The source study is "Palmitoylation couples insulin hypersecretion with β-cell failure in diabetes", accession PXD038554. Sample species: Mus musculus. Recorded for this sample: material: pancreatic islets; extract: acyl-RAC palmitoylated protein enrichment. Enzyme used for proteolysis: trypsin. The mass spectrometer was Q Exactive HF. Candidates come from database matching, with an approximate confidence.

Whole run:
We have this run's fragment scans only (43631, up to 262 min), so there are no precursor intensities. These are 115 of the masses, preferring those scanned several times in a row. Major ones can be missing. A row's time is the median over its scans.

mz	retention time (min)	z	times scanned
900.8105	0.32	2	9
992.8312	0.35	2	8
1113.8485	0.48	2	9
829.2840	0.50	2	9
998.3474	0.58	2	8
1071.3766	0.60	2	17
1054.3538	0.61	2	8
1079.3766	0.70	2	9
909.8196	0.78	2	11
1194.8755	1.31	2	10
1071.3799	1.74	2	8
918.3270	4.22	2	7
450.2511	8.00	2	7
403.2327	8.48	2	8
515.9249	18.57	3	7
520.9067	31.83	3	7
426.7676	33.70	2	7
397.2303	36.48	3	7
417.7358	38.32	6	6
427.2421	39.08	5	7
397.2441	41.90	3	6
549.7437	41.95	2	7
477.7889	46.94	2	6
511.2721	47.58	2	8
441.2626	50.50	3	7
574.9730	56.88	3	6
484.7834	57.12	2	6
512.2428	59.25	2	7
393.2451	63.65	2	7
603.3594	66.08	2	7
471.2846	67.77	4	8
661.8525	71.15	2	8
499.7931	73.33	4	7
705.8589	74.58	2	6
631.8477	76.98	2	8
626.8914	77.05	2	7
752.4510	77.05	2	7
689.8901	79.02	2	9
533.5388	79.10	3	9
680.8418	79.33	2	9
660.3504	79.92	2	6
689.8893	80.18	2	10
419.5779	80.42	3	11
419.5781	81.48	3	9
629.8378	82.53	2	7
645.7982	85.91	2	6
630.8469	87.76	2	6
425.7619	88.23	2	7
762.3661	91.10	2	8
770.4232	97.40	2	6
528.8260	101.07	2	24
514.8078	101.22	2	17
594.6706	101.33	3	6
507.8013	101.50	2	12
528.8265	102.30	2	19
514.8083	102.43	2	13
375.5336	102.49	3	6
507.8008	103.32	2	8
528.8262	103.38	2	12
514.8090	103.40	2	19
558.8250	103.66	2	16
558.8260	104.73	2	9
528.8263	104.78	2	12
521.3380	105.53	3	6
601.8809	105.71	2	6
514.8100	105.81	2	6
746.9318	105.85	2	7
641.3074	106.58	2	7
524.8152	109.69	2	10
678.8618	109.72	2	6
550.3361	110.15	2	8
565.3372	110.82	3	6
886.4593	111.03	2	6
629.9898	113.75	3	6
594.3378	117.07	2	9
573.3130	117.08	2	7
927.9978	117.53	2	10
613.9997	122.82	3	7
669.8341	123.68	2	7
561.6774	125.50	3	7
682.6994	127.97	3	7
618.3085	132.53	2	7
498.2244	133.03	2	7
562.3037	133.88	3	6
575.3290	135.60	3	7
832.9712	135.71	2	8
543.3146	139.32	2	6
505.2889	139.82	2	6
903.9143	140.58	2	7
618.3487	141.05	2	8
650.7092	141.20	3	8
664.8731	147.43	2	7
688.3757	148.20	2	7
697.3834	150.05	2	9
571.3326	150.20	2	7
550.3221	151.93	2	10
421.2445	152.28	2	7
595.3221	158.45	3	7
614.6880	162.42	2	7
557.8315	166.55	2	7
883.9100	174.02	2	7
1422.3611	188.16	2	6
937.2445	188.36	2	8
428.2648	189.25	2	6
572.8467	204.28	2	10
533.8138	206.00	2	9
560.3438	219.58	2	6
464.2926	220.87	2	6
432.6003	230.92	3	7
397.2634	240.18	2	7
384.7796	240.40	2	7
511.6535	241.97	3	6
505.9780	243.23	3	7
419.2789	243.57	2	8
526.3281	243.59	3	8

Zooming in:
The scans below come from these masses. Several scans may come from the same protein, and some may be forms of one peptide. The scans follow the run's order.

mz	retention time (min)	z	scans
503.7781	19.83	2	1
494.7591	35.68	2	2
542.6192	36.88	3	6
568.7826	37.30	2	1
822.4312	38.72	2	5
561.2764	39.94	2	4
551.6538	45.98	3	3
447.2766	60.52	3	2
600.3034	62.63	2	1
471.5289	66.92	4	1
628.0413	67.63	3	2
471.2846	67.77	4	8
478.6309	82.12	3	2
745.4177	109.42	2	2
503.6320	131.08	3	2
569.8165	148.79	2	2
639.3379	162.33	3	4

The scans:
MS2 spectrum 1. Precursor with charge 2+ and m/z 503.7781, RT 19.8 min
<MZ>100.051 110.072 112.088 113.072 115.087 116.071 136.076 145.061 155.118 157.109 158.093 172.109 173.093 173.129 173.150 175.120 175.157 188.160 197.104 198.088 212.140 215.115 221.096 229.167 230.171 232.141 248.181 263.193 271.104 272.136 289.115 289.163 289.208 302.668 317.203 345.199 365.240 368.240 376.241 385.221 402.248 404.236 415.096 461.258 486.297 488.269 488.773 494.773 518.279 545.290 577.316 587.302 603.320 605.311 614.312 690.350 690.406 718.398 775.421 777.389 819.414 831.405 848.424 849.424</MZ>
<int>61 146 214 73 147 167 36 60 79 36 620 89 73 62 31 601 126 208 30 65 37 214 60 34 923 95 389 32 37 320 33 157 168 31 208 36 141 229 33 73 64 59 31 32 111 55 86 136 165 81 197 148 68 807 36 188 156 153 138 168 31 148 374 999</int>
Best candidate: (tmt)-SSGGSIGGR
Chance of being right: 99%
Alternative assignments: n/a
Assignments: {"y1": 175.120, "y2": 232.141, "y3": 289.163, "y4": 402.248, "y7": 603.320, "y8": 690.350, "b1": 317.203, "b2": 404.236, "b3": 461.258, "b4": 518.279, "b5": 605.311, "b6": 718.398, "b7": 775.421, "y1-H2O": 157.109, "y1-NH3": 158.093, "y2-NH3": 215.115, "y3-NH3": 272.136, "y4-NH3": 385.221, "b5-H2O": 587.302, "a1": 289.208, "a2": 376.241, "a5": 577.316, "a6": 690.406, "p-H2O++": 494.773, "int. SG": 145.061, "int. SGGS": 289.115, "Imm-R-NH3": 112.088, "cleaved tag": 230.171}

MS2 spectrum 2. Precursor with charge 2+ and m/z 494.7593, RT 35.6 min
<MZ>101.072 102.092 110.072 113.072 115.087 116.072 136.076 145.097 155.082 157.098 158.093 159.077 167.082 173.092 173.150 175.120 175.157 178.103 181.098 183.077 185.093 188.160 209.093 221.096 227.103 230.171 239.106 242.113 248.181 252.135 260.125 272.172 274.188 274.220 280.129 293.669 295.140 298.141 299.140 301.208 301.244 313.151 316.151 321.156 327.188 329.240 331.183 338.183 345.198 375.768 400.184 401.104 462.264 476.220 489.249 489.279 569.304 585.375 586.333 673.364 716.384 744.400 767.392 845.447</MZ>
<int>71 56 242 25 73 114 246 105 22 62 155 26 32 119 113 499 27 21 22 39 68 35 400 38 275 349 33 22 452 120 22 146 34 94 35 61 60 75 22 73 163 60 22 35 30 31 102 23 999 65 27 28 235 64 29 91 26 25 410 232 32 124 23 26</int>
Best candidate: (ac)-TTASPSQVR
Chance of being right: 99%
Alternative assignments: n/a
Assignments: {"y1": 175.120, "y2": 274.188, "y4": 489.279, "y5": 586.333, "y5++": 293.669, "y6": 673.364, "y7": 744.400, "y8": 845.447, "b3": 316.151, "y1-NH3": 158.093, "y5-NH3": 569.304, "b2-H2O": 227.103, "b3-H2O": 298.141, "a1": 116.072, "int. TAS-H2O": 242.113, "int. TAS": 260.125, "int. PSQ-H2O": 295.140, "int. PSQ": 313.151, "int. SPSQ": 400.184, "Imm-Q": 101.072}

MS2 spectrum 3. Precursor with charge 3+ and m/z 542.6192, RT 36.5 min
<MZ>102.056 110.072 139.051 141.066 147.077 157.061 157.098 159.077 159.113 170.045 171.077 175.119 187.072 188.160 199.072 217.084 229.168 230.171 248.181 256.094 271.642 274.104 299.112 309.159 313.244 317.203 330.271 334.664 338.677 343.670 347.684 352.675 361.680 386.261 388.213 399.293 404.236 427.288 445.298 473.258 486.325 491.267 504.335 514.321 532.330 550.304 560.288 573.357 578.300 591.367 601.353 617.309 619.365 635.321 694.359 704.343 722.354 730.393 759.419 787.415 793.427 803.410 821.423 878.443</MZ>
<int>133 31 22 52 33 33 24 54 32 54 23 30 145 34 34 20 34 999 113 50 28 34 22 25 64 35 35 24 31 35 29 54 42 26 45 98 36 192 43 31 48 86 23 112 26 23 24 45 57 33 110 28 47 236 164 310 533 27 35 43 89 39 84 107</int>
Best candidate: unidentified

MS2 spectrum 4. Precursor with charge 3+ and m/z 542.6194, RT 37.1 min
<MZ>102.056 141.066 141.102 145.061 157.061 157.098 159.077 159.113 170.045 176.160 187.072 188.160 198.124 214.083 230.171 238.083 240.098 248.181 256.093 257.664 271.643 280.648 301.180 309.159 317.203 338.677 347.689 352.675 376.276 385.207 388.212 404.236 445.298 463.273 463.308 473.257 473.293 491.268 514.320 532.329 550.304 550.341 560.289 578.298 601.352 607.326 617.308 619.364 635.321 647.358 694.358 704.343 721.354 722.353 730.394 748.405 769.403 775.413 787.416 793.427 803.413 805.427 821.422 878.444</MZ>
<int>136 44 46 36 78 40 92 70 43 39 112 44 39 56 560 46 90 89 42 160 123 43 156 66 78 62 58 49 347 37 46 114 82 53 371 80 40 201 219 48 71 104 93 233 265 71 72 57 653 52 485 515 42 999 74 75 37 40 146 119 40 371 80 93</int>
Best candidate: none found

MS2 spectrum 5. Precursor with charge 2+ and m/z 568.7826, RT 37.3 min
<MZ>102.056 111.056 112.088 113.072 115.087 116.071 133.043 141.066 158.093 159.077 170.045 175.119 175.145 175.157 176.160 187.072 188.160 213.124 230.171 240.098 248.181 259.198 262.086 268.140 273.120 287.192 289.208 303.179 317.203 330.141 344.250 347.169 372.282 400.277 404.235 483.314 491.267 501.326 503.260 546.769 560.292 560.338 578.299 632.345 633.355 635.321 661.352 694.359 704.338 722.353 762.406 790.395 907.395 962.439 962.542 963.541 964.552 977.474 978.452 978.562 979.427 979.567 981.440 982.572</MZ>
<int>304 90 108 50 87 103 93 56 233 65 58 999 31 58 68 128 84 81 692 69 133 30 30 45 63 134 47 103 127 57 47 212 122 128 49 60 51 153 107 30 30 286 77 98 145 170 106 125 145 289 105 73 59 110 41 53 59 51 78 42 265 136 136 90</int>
Best candidate: (tmt)-GLTC(cam)EGDR
Chance of being right: 99%
Alternative assignments: n/a
Assignments: {"y1": 175.119, "y3": 347.169, "b1": 287.192, "b2": 400.277, "b3": 501.326, "b4": 661.352, "b5": 790.395, "b7": 962.439, "y1-NH3": 158.093, "y2-NH3": 273.120, "y3-NH3": 330.141, "b3-H2O": 483.314, "a1": 259.198, "a2": 372.282, "a5": 762.406, "Imm-E": 102.056, "Imm-R-NH3": 112.088, "Imm-C(cam)": 133.043, "cleaved tag": 230.171}

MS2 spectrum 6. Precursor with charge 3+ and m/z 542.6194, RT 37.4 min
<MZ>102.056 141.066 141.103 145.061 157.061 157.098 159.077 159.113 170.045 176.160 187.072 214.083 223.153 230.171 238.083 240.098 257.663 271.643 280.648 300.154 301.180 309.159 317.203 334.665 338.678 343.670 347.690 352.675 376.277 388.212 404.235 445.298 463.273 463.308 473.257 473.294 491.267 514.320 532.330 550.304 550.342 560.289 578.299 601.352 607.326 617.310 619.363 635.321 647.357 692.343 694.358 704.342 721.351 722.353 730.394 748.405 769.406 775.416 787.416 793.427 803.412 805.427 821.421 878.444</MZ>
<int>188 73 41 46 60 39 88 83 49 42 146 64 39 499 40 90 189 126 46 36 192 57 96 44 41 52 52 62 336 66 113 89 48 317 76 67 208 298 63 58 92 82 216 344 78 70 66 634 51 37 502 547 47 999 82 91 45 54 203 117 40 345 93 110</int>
Best candidate: (tmt)-SSSSGSVGES(-h2o)SSK(tmt)
Chance of being right: 45%
Alternative assignments: (tmt)-SSSSGSVGESS(-h2o)SK(tmt) (35%); (tmt)-SSSSGSVGESSS(-h2o)K(tmt) (5%)
Too few site-determining ions to place the modification firmly.
Assignments for the leading candidate: {"y1": 376.277, "y2": 463.308, "y3": 550.342, "y4": 619.363, "y5": 748.405, "y6": 805.427, "b1": 317.203, "b2": 404.235, "b3": 491.267, "b4": 578.299, "b5": 635.321, "b6": 722.353, "b7": 821.421, "b8": 878.444, "y2-H2O": 445.298, "y2-H2O++": 223.153, "y3-H2O": 532.330, "y4-H2O": 601.352, "y4-H2O++": 301.180, "y5-H2O": 730.394, "y6-H2O": 787.416, "b3-H2O": 473.257, "b4-H2O": 560.289, "b5-H2O": 617.310, "b6-H2O": 704.342, "b7-H2O": 803.412, "a3": 463.273, "a4": 550.304, "a5": 607.326, "a6": 694.358, "a7": 793.427, "int. SG": 145.061, "int. S(-h2o)S": 157.061, "int. VG": 157.098, "int. GE-CO": 159.077, "int. GE": 187.072, "Imm-E": 102.056, "cleaved tag": 230.171}

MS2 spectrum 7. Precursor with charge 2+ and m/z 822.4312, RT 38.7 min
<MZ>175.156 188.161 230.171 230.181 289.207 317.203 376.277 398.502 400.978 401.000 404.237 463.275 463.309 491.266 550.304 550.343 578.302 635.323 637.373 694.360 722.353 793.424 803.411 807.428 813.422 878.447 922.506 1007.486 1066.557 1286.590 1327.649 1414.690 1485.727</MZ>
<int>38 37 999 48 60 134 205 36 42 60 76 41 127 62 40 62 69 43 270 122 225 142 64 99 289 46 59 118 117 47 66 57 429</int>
Best candidate: (tmt)-SSSSGSVGESSSK(tmt)
Chance of being right: 99%
Alternative assignments: n/a
Assignments: {"y1": 376.277, "y2": 463.309, "y3": 550.343, "y4": 637.373, "y7": 922.506, "y9": 1066.557, "y12": 1327.649, "b1": 317.203, "b2": 404.237, "b3": 491.266, "b4": 578.302, "b5": 635.323, "b6": 722.353, "b8": 878.447, "b9": 1007.486, "b7-H2O": 803.411, "a1": 289.207, "a3": 463.275, "a4": 550.304, "a6": 694.360, "p-H2O++": 813.422, "cleaved tag": 230.171}

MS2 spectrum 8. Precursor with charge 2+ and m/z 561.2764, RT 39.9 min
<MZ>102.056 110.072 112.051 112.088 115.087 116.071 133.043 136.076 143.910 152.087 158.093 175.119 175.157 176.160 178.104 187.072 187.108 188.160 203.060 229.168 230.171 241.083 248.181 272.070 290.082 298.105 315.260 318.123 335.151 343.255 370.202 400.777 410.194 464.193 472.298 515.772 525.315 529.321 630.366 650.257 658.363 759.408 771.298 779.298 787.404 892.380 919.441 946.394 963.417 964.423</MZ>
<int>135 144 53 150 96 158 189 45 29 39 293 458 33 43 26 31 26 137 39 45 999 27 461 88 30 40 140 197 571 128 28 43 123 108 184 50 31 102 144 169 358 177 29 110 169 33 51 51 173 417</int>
Best candidate: (tmt)-LEDEAC(cam)R
Chance of being right: 60%
Alternative assignments: (tmt)-LEDAEC(cam)R (25%)
Two adjacent residues could be the other way round.
Assignments for the leading candidate: {"y1": 175.119, "y2": 335.151, "y5": 650.257, "y6": 779.298, "b1": 343.255, "b2": 472.298, "b5": 787.404, "y1-NH3": 158.093, "y2-NH3": 318.123, "a1": 315.260, "a5": 759.408, "Imm-E": 102.056, "Imm-R-NH3": 112.088, "Imm-C(cam)": 133.043, "cleaved tag": 230.171}

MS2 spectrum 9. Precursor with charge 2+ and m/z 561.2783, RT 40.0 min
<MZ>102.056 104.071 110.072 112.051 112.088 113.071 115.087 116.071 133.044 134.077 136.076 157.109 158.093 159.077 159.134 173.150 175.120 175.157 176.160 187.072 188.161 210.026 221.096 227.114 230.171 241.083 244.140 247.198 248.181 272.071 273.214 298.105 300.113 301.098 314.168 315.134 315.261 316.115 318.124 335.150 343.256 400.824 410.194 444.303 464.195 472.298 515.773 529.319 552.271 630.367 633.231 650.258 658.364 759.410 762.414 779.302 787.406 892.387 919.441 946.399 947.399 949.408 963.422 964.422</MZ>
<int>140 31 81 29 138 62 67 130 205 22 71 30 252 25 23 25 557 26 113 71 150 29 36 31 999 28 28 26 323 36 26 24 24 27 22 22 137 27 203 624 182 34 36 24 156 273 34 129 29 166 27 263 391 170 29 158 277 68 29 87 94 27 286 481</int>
Best candidate: (tmt)-LEDEAC(cam)R
Chance of being right: 55%
Alternative assignments: (tmt)-LEDAEC(cam)R (15%)
Two adjacent residues could be the other way round.
Assignments for the leading candidate: {"y1": 175.120, "y2": 335.150, "y5": 650.258, "y6": 779.302, "b1": 343.256, "b2": 472.298, "b5": 787.406, "y1-H2O": 157.109, "y1-NH3": 158.093, "y2-NH3": 318.124, "y5-NH3": 633.231, "a1": 315.261, "a2": 444.303, "a5": 759.410, "p-H2O++": 552.271, "int. DEA-H2O": 298.105, "int. DEA": 316.115, "Imm-E": 102.056, "Imm-R-NH3": 112.088, "Imm-C(cam)": 133.044, "cleaved tag": 230.171}

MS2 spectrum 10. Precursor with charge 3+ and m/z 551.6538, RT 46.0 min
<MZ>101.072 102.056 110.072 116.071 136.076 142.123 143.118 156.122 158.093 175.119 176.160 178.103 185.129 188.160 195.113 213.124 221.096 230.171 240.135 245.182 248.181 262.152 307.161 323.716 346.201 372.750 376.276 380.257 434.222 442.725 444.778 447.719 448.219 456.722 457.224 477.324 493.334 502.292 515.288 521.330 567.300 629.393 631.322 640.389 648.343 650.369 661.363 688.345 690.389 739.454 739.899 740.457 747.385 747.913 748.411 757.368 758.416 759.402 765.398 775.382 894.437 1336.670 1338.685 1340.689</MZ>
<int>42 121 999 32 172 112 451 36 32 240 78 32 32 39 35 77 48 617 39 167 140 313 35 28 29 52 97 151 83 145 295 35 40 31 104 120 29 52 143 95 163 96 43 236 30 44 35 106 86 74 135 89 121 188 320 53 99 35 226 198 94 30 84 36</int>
Best candidate: K(tmt)YEDEINK(tmt)R
Chance of being right: 90%
Alternative assignments: n/a
Assignments: {"y1": 175.119, "y3++": 323.716, "y4++": 380.257, "y5++": 444.778, "y6++": 502.292, "y8++": 648.343, "b2": 521.330, "b3": 650.369, "b4": 765.398, "b5": 894.437, "b5++": 447.719, "y1-NH3": 158.093, "y3-NH3": 629.393, "b4-H2O": 747.385, "a2": 493.334, "Imm-E": 102.056, "Imm-Y": 136.076, "cleaved tag": 230.171, "b5++ isotope": 448.219}

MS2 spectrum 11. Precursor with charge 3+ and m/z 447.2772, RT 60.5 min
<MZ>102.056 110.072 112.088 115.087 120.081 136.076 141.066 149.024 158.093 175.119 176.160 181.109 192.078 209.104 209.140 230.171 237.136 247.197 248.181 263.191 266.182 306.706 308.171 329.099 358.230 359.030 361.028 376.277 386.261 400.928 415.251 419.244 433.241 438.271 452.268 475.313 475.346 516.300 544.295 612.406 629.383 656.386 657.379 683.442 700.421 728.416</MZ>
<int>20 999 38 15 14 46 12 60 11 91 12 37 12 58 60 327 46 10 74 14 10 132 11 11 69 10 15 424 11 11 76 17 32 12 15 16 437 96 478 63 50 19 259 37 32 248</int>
Best candidate: (tmt)-QGEIAHVK(tmt)
Chance of being right: 99%
Alternative assignments: n/a
Assignments: {"y1": 376.277, "y2": 475.346, "y3": 612.406, "y3++": 306.706, "y4": 683.442, "y5+++": 266.182, "b1": 358.230, "b2": 415.251, "b3": 544.295, "b4": 657.379, "b5": 728.416, "b6++": 433.241, "a3": 516.300, "a4": 629.383, "a5": 700.421, "int. AH-CO": 181.109, "int. AH": 209.104, "int. HV-CO": 209.140, "int. HV": 237.136, "int. AHV": 308.171, "Imm-E": 102.056, "Imm-H": 110.072, "cleaved tag": 230.171}

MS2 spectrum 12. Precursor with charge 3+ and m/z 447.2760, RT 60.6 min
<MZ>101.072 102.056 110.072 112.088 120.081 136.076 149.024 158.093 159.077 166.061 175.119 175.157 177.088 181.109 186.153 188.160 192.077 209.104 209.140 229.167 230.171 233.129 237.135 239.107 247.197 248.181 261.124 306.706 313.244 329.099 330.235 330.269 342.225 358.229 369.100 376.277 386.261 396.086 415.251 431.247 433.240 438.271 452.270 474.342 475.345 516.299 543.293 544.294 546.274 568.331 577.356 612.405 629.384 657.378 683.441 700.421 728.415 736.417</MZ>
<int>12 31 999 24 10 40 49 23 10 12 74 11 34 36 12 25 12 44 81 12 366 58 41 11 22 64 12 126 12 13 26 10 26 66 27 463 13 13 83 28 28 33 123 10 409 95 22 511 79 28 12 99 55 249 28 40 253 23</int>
Same precursor as scan 11 and at about the same time. Shared peaks include scan 11's b4, b5, b6++, y1, y2, y3, y3++ and y4.
Best candidate: (tmt)-QGEIAHVK(tmt)
Chance of being right: 99%
Alternative assignments: n/a
Assignments: {"y1": 376.277, "y2": 475.345, "y3": 612.405, "y3++": 306.706, "y4": 683.441, "y4++": 342.225, "b1": 358.229, "b2": 415.251, "b3": 544.294, "b4": 657.378, "b5": 728.415, "b6++": 433.240, "a1": 330.235, "a3": 516.299, "a4": 629.384, "a5": 700.421, "int. AH-CO": 181.109, "int. AH": 209.104, "int. HV-CO": 209.140, "int. HV": 237.135, "Imm-Q": 101.072, "Imm-E": 102.056, "Imm-H": 110.072, "cleaved tag": 230.171}

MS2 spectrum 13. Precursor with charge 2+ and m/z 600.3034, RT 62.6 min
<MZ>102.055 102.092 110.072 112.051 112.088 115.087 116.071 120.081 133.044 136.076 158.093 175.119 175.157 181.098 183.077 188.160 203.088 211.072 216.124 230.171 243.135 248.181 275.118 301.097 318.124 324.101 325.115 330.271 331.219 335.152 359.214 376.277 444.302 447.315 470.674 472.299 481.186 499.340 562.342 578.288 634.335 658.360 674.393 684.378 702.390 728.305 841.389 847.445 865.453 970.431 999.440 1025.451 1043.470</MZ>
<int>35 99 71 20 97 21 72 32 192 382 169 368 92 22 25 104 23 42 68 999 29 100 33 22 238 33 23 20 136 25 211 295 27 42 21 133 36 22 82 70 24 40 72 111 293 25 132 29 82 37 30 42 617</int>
Best candidate: (tmt)-EIETYC(cam)R
Chance of being right: 95%
Alternative assignments: n/a
Assignments: {"y1": 175.119, "y2": 335.152, "y5": 728.305, "y6": 841.389, "b1": 359.214, "b2": 472.299, "b4": 702.390, "b5": 865.453, "y1-NH3": 158.093, "y2-NH3": 318.124, "y3-NH3": 481.186, "b4-H2O": 684.378, "b5-H2O": 847.445, "a1": 331.219, "a2": 444.302, "a4": 674.393, "Imm-E": 102.055, "Imm-R-NH3": 112.088, "Imm-C(cam)": 133.044, "Imm-Y": 136.076, "cleaved tag": 230.171}

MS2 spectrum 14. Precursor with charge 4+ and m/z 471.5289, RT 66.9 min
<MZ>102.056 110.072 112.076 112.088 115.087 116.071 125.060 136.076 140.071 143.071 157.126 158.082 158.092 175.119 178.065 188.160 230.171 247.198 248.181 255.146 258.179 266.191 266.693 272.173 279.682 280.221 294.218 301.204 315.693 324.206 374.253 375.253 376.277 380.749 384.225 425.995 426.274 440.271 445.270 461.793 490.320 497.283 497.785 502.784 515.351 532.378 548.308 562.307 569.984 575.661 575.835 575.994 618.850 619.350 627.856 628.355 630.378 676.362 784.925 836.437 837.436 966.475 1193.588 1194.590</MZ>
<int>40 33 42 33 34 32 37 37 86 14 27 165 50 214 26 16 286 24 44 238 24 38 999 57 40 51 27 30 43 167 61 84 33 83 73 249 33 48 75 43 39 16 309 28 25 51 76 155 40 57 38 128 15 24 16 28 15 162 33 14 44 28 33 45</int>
Best candidate: (tmt)-K(tmt)YEDEIN(deam)K(tmt)R
Chance of being right: 99%
Alternative assignments: n/a
Assignments: {"y1": 175.119, "y2": 532.378, "y2++": 266.693, "y3++": 324.206, "y4++": 380.749, "y5++": 445.270, "y6++": 502.784, "b1++": 294.218, "b3++": 440.271, "b4++": 497.785, "b5++": 562.307, "b6++": 618.850, "b7++": 676.362, "y1-NH3": 158.092, "y2-NH3": 515.351, "y2-NH3++": 258.179, "y3-NH3": 630.378, "y3-NH3++": 315.693, "Imm-E": 102.056, "Imm-R-NH3": 112.088, "Imm-Y": 136.076, "cleaved tag": 230.171}

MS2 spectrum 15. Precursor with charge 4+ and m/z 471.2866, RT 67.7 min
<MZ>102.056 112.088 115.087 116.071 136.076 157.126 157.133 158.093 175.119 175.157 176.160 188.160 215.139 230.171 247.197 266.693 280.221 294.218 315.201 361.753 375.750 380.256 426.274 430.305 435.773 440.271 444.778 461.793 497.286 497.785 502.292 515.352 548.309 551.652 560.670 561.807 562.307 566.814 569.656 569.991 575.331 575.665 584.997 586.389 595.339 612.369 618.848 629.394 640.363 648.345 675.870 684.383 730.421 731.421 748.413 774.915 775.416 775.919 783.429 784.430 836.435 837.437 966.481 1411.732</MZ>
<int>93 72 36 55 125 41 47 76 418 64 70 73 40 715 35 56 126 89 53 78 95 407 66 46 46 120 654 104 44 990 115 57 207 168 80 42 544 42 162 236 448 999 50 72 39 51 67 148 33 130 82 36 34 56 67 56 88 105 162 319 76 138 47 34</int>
Against scan 10, this peptide measures about 229.18 Da heavier. Shared peaks include that scan's y1, y4++, y5++, y6++ and y8++. Moved by the same mass, divided by the ion's charge: scan 10's b5++ to 562.307.
Best candidate: (tmt)-K(tmt)YEDEINK(tmt)R
Chance of being right: 90%
Alternative assignments: n/a
Assignments: {"y1": 175.119, "y2++": 266.693, "y4++": 380.256, "y5++": 444.778, "y6++": 502.292, "y7++": 566.814, "y8++": 648.345, "b1++": 294.218, "b2++": 375.750, "b3++": 440.271, "b4++": 497.785, "b5++": 562.307, "b6++": 618.848, "b7++": 675.870, "y1-NH3": 158.093, "y2-NH3": 515.352, "y3-NH3": 629.394, "y3-NH3++": 315.201, "y5-H2O++": 435.773, "Imm-E": 102.056, "Imm-R-NH3": 112.088, "Imm-Y": 136.076, "cleaved tag": 230.171}

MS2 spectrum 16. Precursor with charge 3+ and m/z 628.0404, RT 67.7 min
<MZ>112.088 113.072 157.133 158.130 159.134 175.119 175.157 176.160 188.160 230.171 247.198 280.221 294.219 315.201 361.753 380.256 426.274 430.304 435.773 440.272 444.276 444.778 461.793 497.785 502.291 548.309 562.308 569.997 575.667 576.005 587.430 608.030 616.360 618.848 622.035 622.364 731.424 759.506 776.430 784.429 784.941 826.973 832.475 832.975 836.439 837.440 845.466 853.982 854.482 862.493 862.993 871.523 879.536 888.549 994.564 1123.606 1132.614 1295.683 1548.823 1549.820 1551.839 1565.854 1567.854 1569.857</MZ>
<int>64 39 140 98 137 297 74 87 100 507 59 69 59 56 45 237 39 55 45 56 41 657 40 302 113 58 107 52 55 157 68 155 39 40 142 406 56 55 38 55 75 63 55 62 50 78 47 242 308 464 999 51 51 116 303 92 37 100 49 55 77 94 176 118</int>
The same neutral mass as scan 15, at another charge and at about the same time. Shared peaks include scan 15's b3++, b4++, b5++, b6++, y1, y4++, y5++ and y6++.
Best candidate: (tmt)-K(tmt)YEDEINK(tmt)R
Chance of being right: 99%
Alternative assignments: n/a
Assignments: {"y1": 175.119, "y4": 759.506, "y4++": 380.256, "y5": 888.549, "y5++": 444.778, "y6++": 502.291, "y7": 1132.614, "y8": 1295.683, "b1": 587.430, "b1++": 294.219, "b3": 879.536, "b3++": 440.272, "b4": 994.564, "b4++": 497.785, "b5": 1123.606, "b5++": 562.308, "b6++": 618.848, "y3-NH3++": 315.201, "y5-NH3": 871.523, "y5-H2O++": 435.773, "p-H2O+++": 622.035, "p-NH3+++": 622.364, "Imm-R-NH3": 112.088, "cleaved tag": 230.171}

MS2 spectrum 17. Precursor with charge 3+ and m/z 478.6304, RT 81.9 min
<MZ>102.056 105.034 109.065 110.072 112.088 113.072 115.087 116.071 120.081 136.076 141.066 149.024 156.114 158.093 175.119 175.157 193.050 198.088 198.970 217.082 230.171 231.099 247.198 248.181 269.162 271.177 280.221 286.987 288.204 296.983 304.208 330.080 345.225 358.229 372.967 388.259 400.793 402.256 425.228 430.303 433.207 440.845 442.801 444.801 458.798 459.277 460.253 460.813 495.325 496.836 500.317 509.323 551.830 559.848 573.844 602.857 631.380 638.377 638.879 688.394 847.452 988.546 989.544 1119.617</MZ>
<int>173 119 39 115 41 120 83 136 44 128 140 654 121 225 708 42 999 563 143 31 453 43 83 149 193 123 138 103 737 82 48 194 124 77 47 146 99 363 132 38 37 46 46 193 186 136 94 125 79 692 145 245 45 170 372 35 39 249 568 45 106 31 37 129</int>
Best candidate: (tmt)-K(tmt)SEITELR
Chance of being right: 99%
Alternative assignments: n/a
Assignments: {"y1": 175.119, "y2": 288.204, "y5": 631.380, "y7": 847.452, "b3++": 402.256, "b4++": 458.798, "b5++": 509.323, "b6++": 573.844, "y1-NH3": 158.093, "y2-NH3": 271.177, "b5-H2O++": 500.317, "Imm-E": 102.056, "Imm-R-NH3": 112.088, "cleaved tag": 230.171}

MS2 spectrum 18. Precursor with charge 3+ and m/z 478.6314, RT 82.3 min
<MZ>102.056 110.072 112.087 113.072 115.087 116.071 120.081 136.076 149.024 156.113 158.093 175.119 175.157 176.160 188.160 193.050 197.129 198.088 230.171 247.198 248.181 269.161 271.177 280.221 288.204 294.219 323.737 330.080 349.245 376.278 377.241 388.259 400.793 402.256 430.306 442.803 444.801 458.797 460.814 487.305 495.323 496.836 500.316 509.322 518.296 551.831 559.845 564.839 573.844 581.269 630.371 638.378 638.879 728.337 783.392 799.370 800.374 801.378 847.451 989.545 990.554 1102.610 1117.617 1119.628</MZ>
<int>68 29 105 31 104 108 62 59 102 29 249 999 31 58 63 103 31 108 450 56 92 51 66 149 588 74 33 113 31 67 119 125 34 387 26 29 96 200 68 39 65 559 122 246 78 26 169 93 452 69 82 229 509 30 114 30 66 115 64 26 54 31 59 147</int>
The same precursor as scan 17 and at about the same time. The peaks in common include scan 17's b3++, b4++, b5++, b6++, y1, y2 and y7.
Best candidate: (tmt)-K(tmt)SEITELR
Chance of being right: 99%
Alternative assignments: n/a
Assignments: {"y1": 175.119, "y2": 288.204, "y4": 518.296, "y7": 847.451, "b1++": 294.219, "b3++": 402.256, "b4++": 458.797, "b5++": 509.322, "b6++": 573.844, "y1-NH3": 158.093, "y2-NH3": 271.177, "b5-H2O++": 500.316, "b6-H2O++": 564.839, "Imm-E": 102.056, "Imm-R-NH3": 112.087, "cleaved tag": 230.171}

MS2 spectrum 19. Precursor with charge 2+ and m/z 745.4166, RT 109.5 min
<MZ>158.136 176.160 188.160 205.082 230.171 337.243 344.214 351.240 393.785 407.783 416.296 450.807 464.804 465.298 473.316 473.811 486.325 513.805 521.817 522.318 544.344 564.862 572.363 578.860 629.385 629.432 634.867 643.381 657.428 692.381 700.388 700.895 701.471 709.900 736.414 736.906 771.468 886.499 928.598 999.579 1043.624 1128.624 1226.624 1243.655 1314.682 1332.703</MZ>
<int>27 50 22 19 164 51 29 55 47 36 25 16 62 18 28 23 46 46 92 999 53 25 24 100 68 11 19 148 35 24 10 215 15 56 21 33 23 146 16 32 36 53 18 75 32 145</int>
Best candidate: (tmt)-NK(tmt)LNDLEDA
Chance of being right: 99%
Alternative assignments: n/a
Assignments: {"y2": 205.082, "b1": 344.214, "b2": 701.471, "b4": 928.598, "b4++": 464.804, "b5": 1043.624, "b5++": 522.318, "b6++": 578.860, "b7++": 643.381, "b8++": 700.895, "b5-NH3++": 513.805, "b7-NH3++": 634.867, "b8-NH3++": 692.381, "p-H2O++": 736.414, "p-NH3++": 736.906, "cleaved tag": 230.171}

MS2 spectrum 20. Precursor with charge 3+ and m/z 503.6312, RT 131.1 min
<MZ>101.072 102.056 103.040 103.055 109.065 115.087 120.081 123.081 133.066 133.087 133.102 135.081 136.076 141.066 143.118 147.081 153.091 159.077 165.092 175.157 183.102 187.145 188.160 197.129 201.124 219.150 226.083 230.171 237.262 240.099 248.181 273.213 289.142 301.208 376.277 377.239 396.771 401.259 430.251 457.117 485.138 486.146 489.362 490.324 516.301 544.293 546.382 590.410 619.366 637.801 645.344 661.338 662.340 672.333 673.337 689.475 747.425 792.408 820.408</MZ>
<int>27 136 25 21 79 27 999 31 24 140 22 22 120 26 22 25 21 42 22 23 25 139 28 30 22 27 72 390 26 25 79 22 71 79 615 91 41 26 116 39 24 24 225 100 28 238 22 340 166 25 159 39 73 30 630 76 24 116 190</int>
Best candidate: (tmt)-AENEFVTLK(tmt)
Chance of being right: 50%
Alternative assignments: (tmt)-AENEFVTIK(tmt) (50%)
The I/L forms fit the peaks equally well.
Assignments for the leading candidate: {"y1": 376.277, "y2": 489.362, "y3": 590.410, "y4": 689.475, "b1": 301.208, "b2": 430.251, "b3": 544.293, "b4": 673.337, "b5": 820.408, "a1": 273.213, "a3": 516.301, "a4": 645.344, "a5": 792.408, "int. VT": 201.124, "Imm-E": 102.056, "Imm-F": 120.081, "cleaved tag": 230.171}

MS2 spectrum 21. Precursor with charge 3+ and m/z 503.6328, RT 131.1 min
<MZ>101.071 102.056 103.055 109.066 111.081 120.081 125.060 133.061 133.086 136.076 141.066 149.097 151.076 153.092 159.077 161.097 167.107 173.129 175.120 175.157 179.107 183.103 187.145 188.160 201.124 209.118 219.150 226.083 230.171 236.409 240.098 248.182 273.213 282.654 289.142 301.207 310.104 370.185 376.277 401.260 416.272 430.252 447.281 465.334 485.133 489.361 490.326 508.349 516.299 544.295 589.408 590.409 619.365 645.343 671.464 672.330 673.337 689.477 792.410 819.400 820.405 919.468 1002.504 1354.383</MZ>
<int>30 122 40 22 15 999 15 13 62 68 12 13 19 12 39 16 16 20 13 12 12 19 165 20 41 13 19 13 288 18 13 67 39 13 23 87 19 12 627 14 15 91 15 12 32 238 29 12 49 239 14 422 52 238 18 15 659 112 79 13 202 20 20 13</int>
Best candidate: (tmt)-AENEFVTLK(tmt)
Chance of being right: 50%
Alternative assignments: (tmt)-AENEFVTIK(tmt) (50%)
The I/L forms fit the peaks equally well.
Assignments for the leading candidate: {"y1": 376.277, "y2": 489.361, "y3": 590.409, "y4": 689.477, "b1": 301.207, "b2": 430.252, "b3": 544.295, "b4": 673.337, "b5": 820.405, "b6": 919.468, "y4-H2O": 671.464, "b7-H2O": 1002.504, "a1": 273.213, "a3": 516.299, "a4": 645.343, "a5": 792.410, "int. VT-CO": 173.129, "int. VT": 201.124, "Imm-E": 102.056, "Imm-F": 120.081, "cleaved tag": 230.171}

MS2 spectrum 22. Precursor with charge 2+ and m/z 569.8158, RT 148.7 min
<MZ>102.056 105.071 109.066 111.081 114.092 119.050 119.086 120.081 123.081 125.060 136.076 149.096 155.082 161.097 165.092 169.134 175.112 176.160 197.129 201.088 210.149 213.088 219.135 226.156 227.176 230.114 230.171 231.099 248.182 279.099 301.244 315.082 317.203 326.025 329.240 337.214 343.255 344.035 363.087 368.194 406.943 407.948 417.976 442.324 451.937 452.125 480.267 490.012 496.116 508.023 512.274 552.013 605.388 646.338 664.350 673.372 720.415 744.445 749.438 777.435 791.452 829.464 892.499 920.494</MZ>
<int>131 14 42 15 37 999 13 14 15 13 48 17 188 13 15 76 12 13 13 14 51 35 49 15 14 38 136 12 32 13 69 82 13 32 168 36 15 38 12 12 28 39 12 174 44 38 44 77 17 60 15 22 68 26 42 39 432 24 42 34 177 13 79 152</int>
Best candidate: (tmt)-VLYDAEIS
Chance of being right: 50%
Alternative assignments: (tmt)-VLYDAELS (50%)
The I/L forms fit the peaks equally well.
Assignments for the leading candidate: {"y2": 219.135, "b1": 329.240, "b2": 442.324, "b3": 605.388, "b4": 720.415, "b5": 791.452, "b6": 920.494, "a1": 301.244, "a6": 892.499, "Imm-E": 102.056, "Imm-Y": 136.076, "cleaved tag": 230.171}

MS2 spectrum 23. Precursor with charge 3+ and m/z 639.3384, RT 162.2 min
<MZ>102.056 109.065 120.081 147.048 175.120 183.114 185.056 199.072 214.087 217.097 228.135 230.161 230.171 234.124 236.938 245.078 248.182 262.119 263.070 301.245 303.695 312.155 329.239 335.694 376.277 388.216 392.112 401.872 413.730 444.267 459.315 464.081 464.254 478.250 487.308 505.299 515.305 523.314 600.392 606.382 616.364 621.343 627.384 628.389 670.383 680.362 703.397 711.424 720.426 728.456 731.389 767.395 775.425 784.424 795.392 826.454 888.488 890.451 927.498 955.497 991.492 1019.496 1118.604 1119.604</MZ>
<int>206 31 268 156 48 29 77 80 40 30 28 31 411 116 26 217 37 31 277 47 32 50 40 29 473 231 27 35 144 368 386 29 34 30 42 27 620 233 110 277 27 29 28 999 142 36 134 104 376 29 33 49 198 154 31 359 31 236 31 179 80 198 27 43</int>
Best candidate: (tmt)-VDALM(ox)DEINFM(ox)K(tmt)
Chance of being right: 99%
Alternative assignments: n/a
Assignments: {"y1": 376.277, "y2": 523.314, "y3": 670.383, "y3++": 335.694, "y4": 784.424, "b1": 329.239, "b2": 444.267, "b3": 515.305, "b4": 628.389, "b5": 775.425, "b6": 890.451, "b7": 1019.496, "y2-CH4SO": 459.315, "y2-H2O": 505.299, "y3-CH4SO": 606.382, "y3-CH4SO++": 303.695, "y4-CH4SO": 720.426, "y4-NH3": 767.395, "b5-CH4SO": 711.424, "b6-CH4SO": 826.454, "b7-CH4SO": 955.497, "a1": 301.245, "a3": 487.308, "a4": 600.392, "int. IN": 228.135, "int. NF-CO": 234.124, "int. DE": 245.078, "int. NF": 262.119, "int. M(ox)D": 263.070, "int. M(ox)DE": 392.112, "Imm-E": 102.056, "Imm-F": 120.081, "cleaved tag": 230.171}

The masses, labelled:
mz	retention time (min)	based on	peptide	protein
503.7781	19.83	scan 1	(tmt)-SSGGSIGGR	-
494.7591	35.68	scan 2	(ac)-TTASPSQVR	Fth1
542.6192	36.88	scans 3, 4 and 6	(tmt)-SSSSGSVGES(-h2o)SSK(tmt) (site uncertain)	-
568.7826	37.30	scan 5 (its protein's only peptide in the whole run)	(tmt)-GLTC(cam)EGDR	Clps (rests on one peptide)
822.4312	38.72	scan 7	(tmt)-SSSSGSVGESSSK(tmt)	-
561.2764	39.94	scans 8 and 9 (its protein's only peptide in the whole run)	(tmt)-LEDEAC(cam)R (uncertain)	Myo10, if the peptide is right (rests on one peptide)
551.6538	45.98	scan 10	K(tmt)YEDEINK(tmt)R	-
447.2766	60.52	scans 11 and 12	(tmt)-QGEIAHVK(tmt)	-
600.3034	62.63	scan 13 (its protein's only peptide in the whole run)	(tmt)-EIETYC(cam)R	Krt27 (or a close relative), a contaminant (rests on one peptide)
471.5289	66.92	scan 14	(tmt)-K(tmt)YEDEIN(deam)K(tmt)R	-
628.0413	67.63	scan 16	(tmt)-K(tmt)YEDEINK(tmt)R	-
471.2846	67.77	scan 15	(tmt)-K(tmt)YEDEINK(tmt)R	-
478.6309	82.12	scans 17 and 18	(tmt)-K(tmt)SEITELR	-
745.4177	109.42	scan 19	(tmt)-NK(tmt)LNDLEDA	-
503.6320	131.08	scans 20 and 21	(tmt)-AENEFVTLK(tmt) (I or L uncertain)	-
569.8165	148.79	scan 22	(tmt)-VLYDAEIS (I or L uncertain)	-
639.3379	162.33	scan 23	(tmt)-VDALM(ox)DEINFM(ox)K(tmt)	-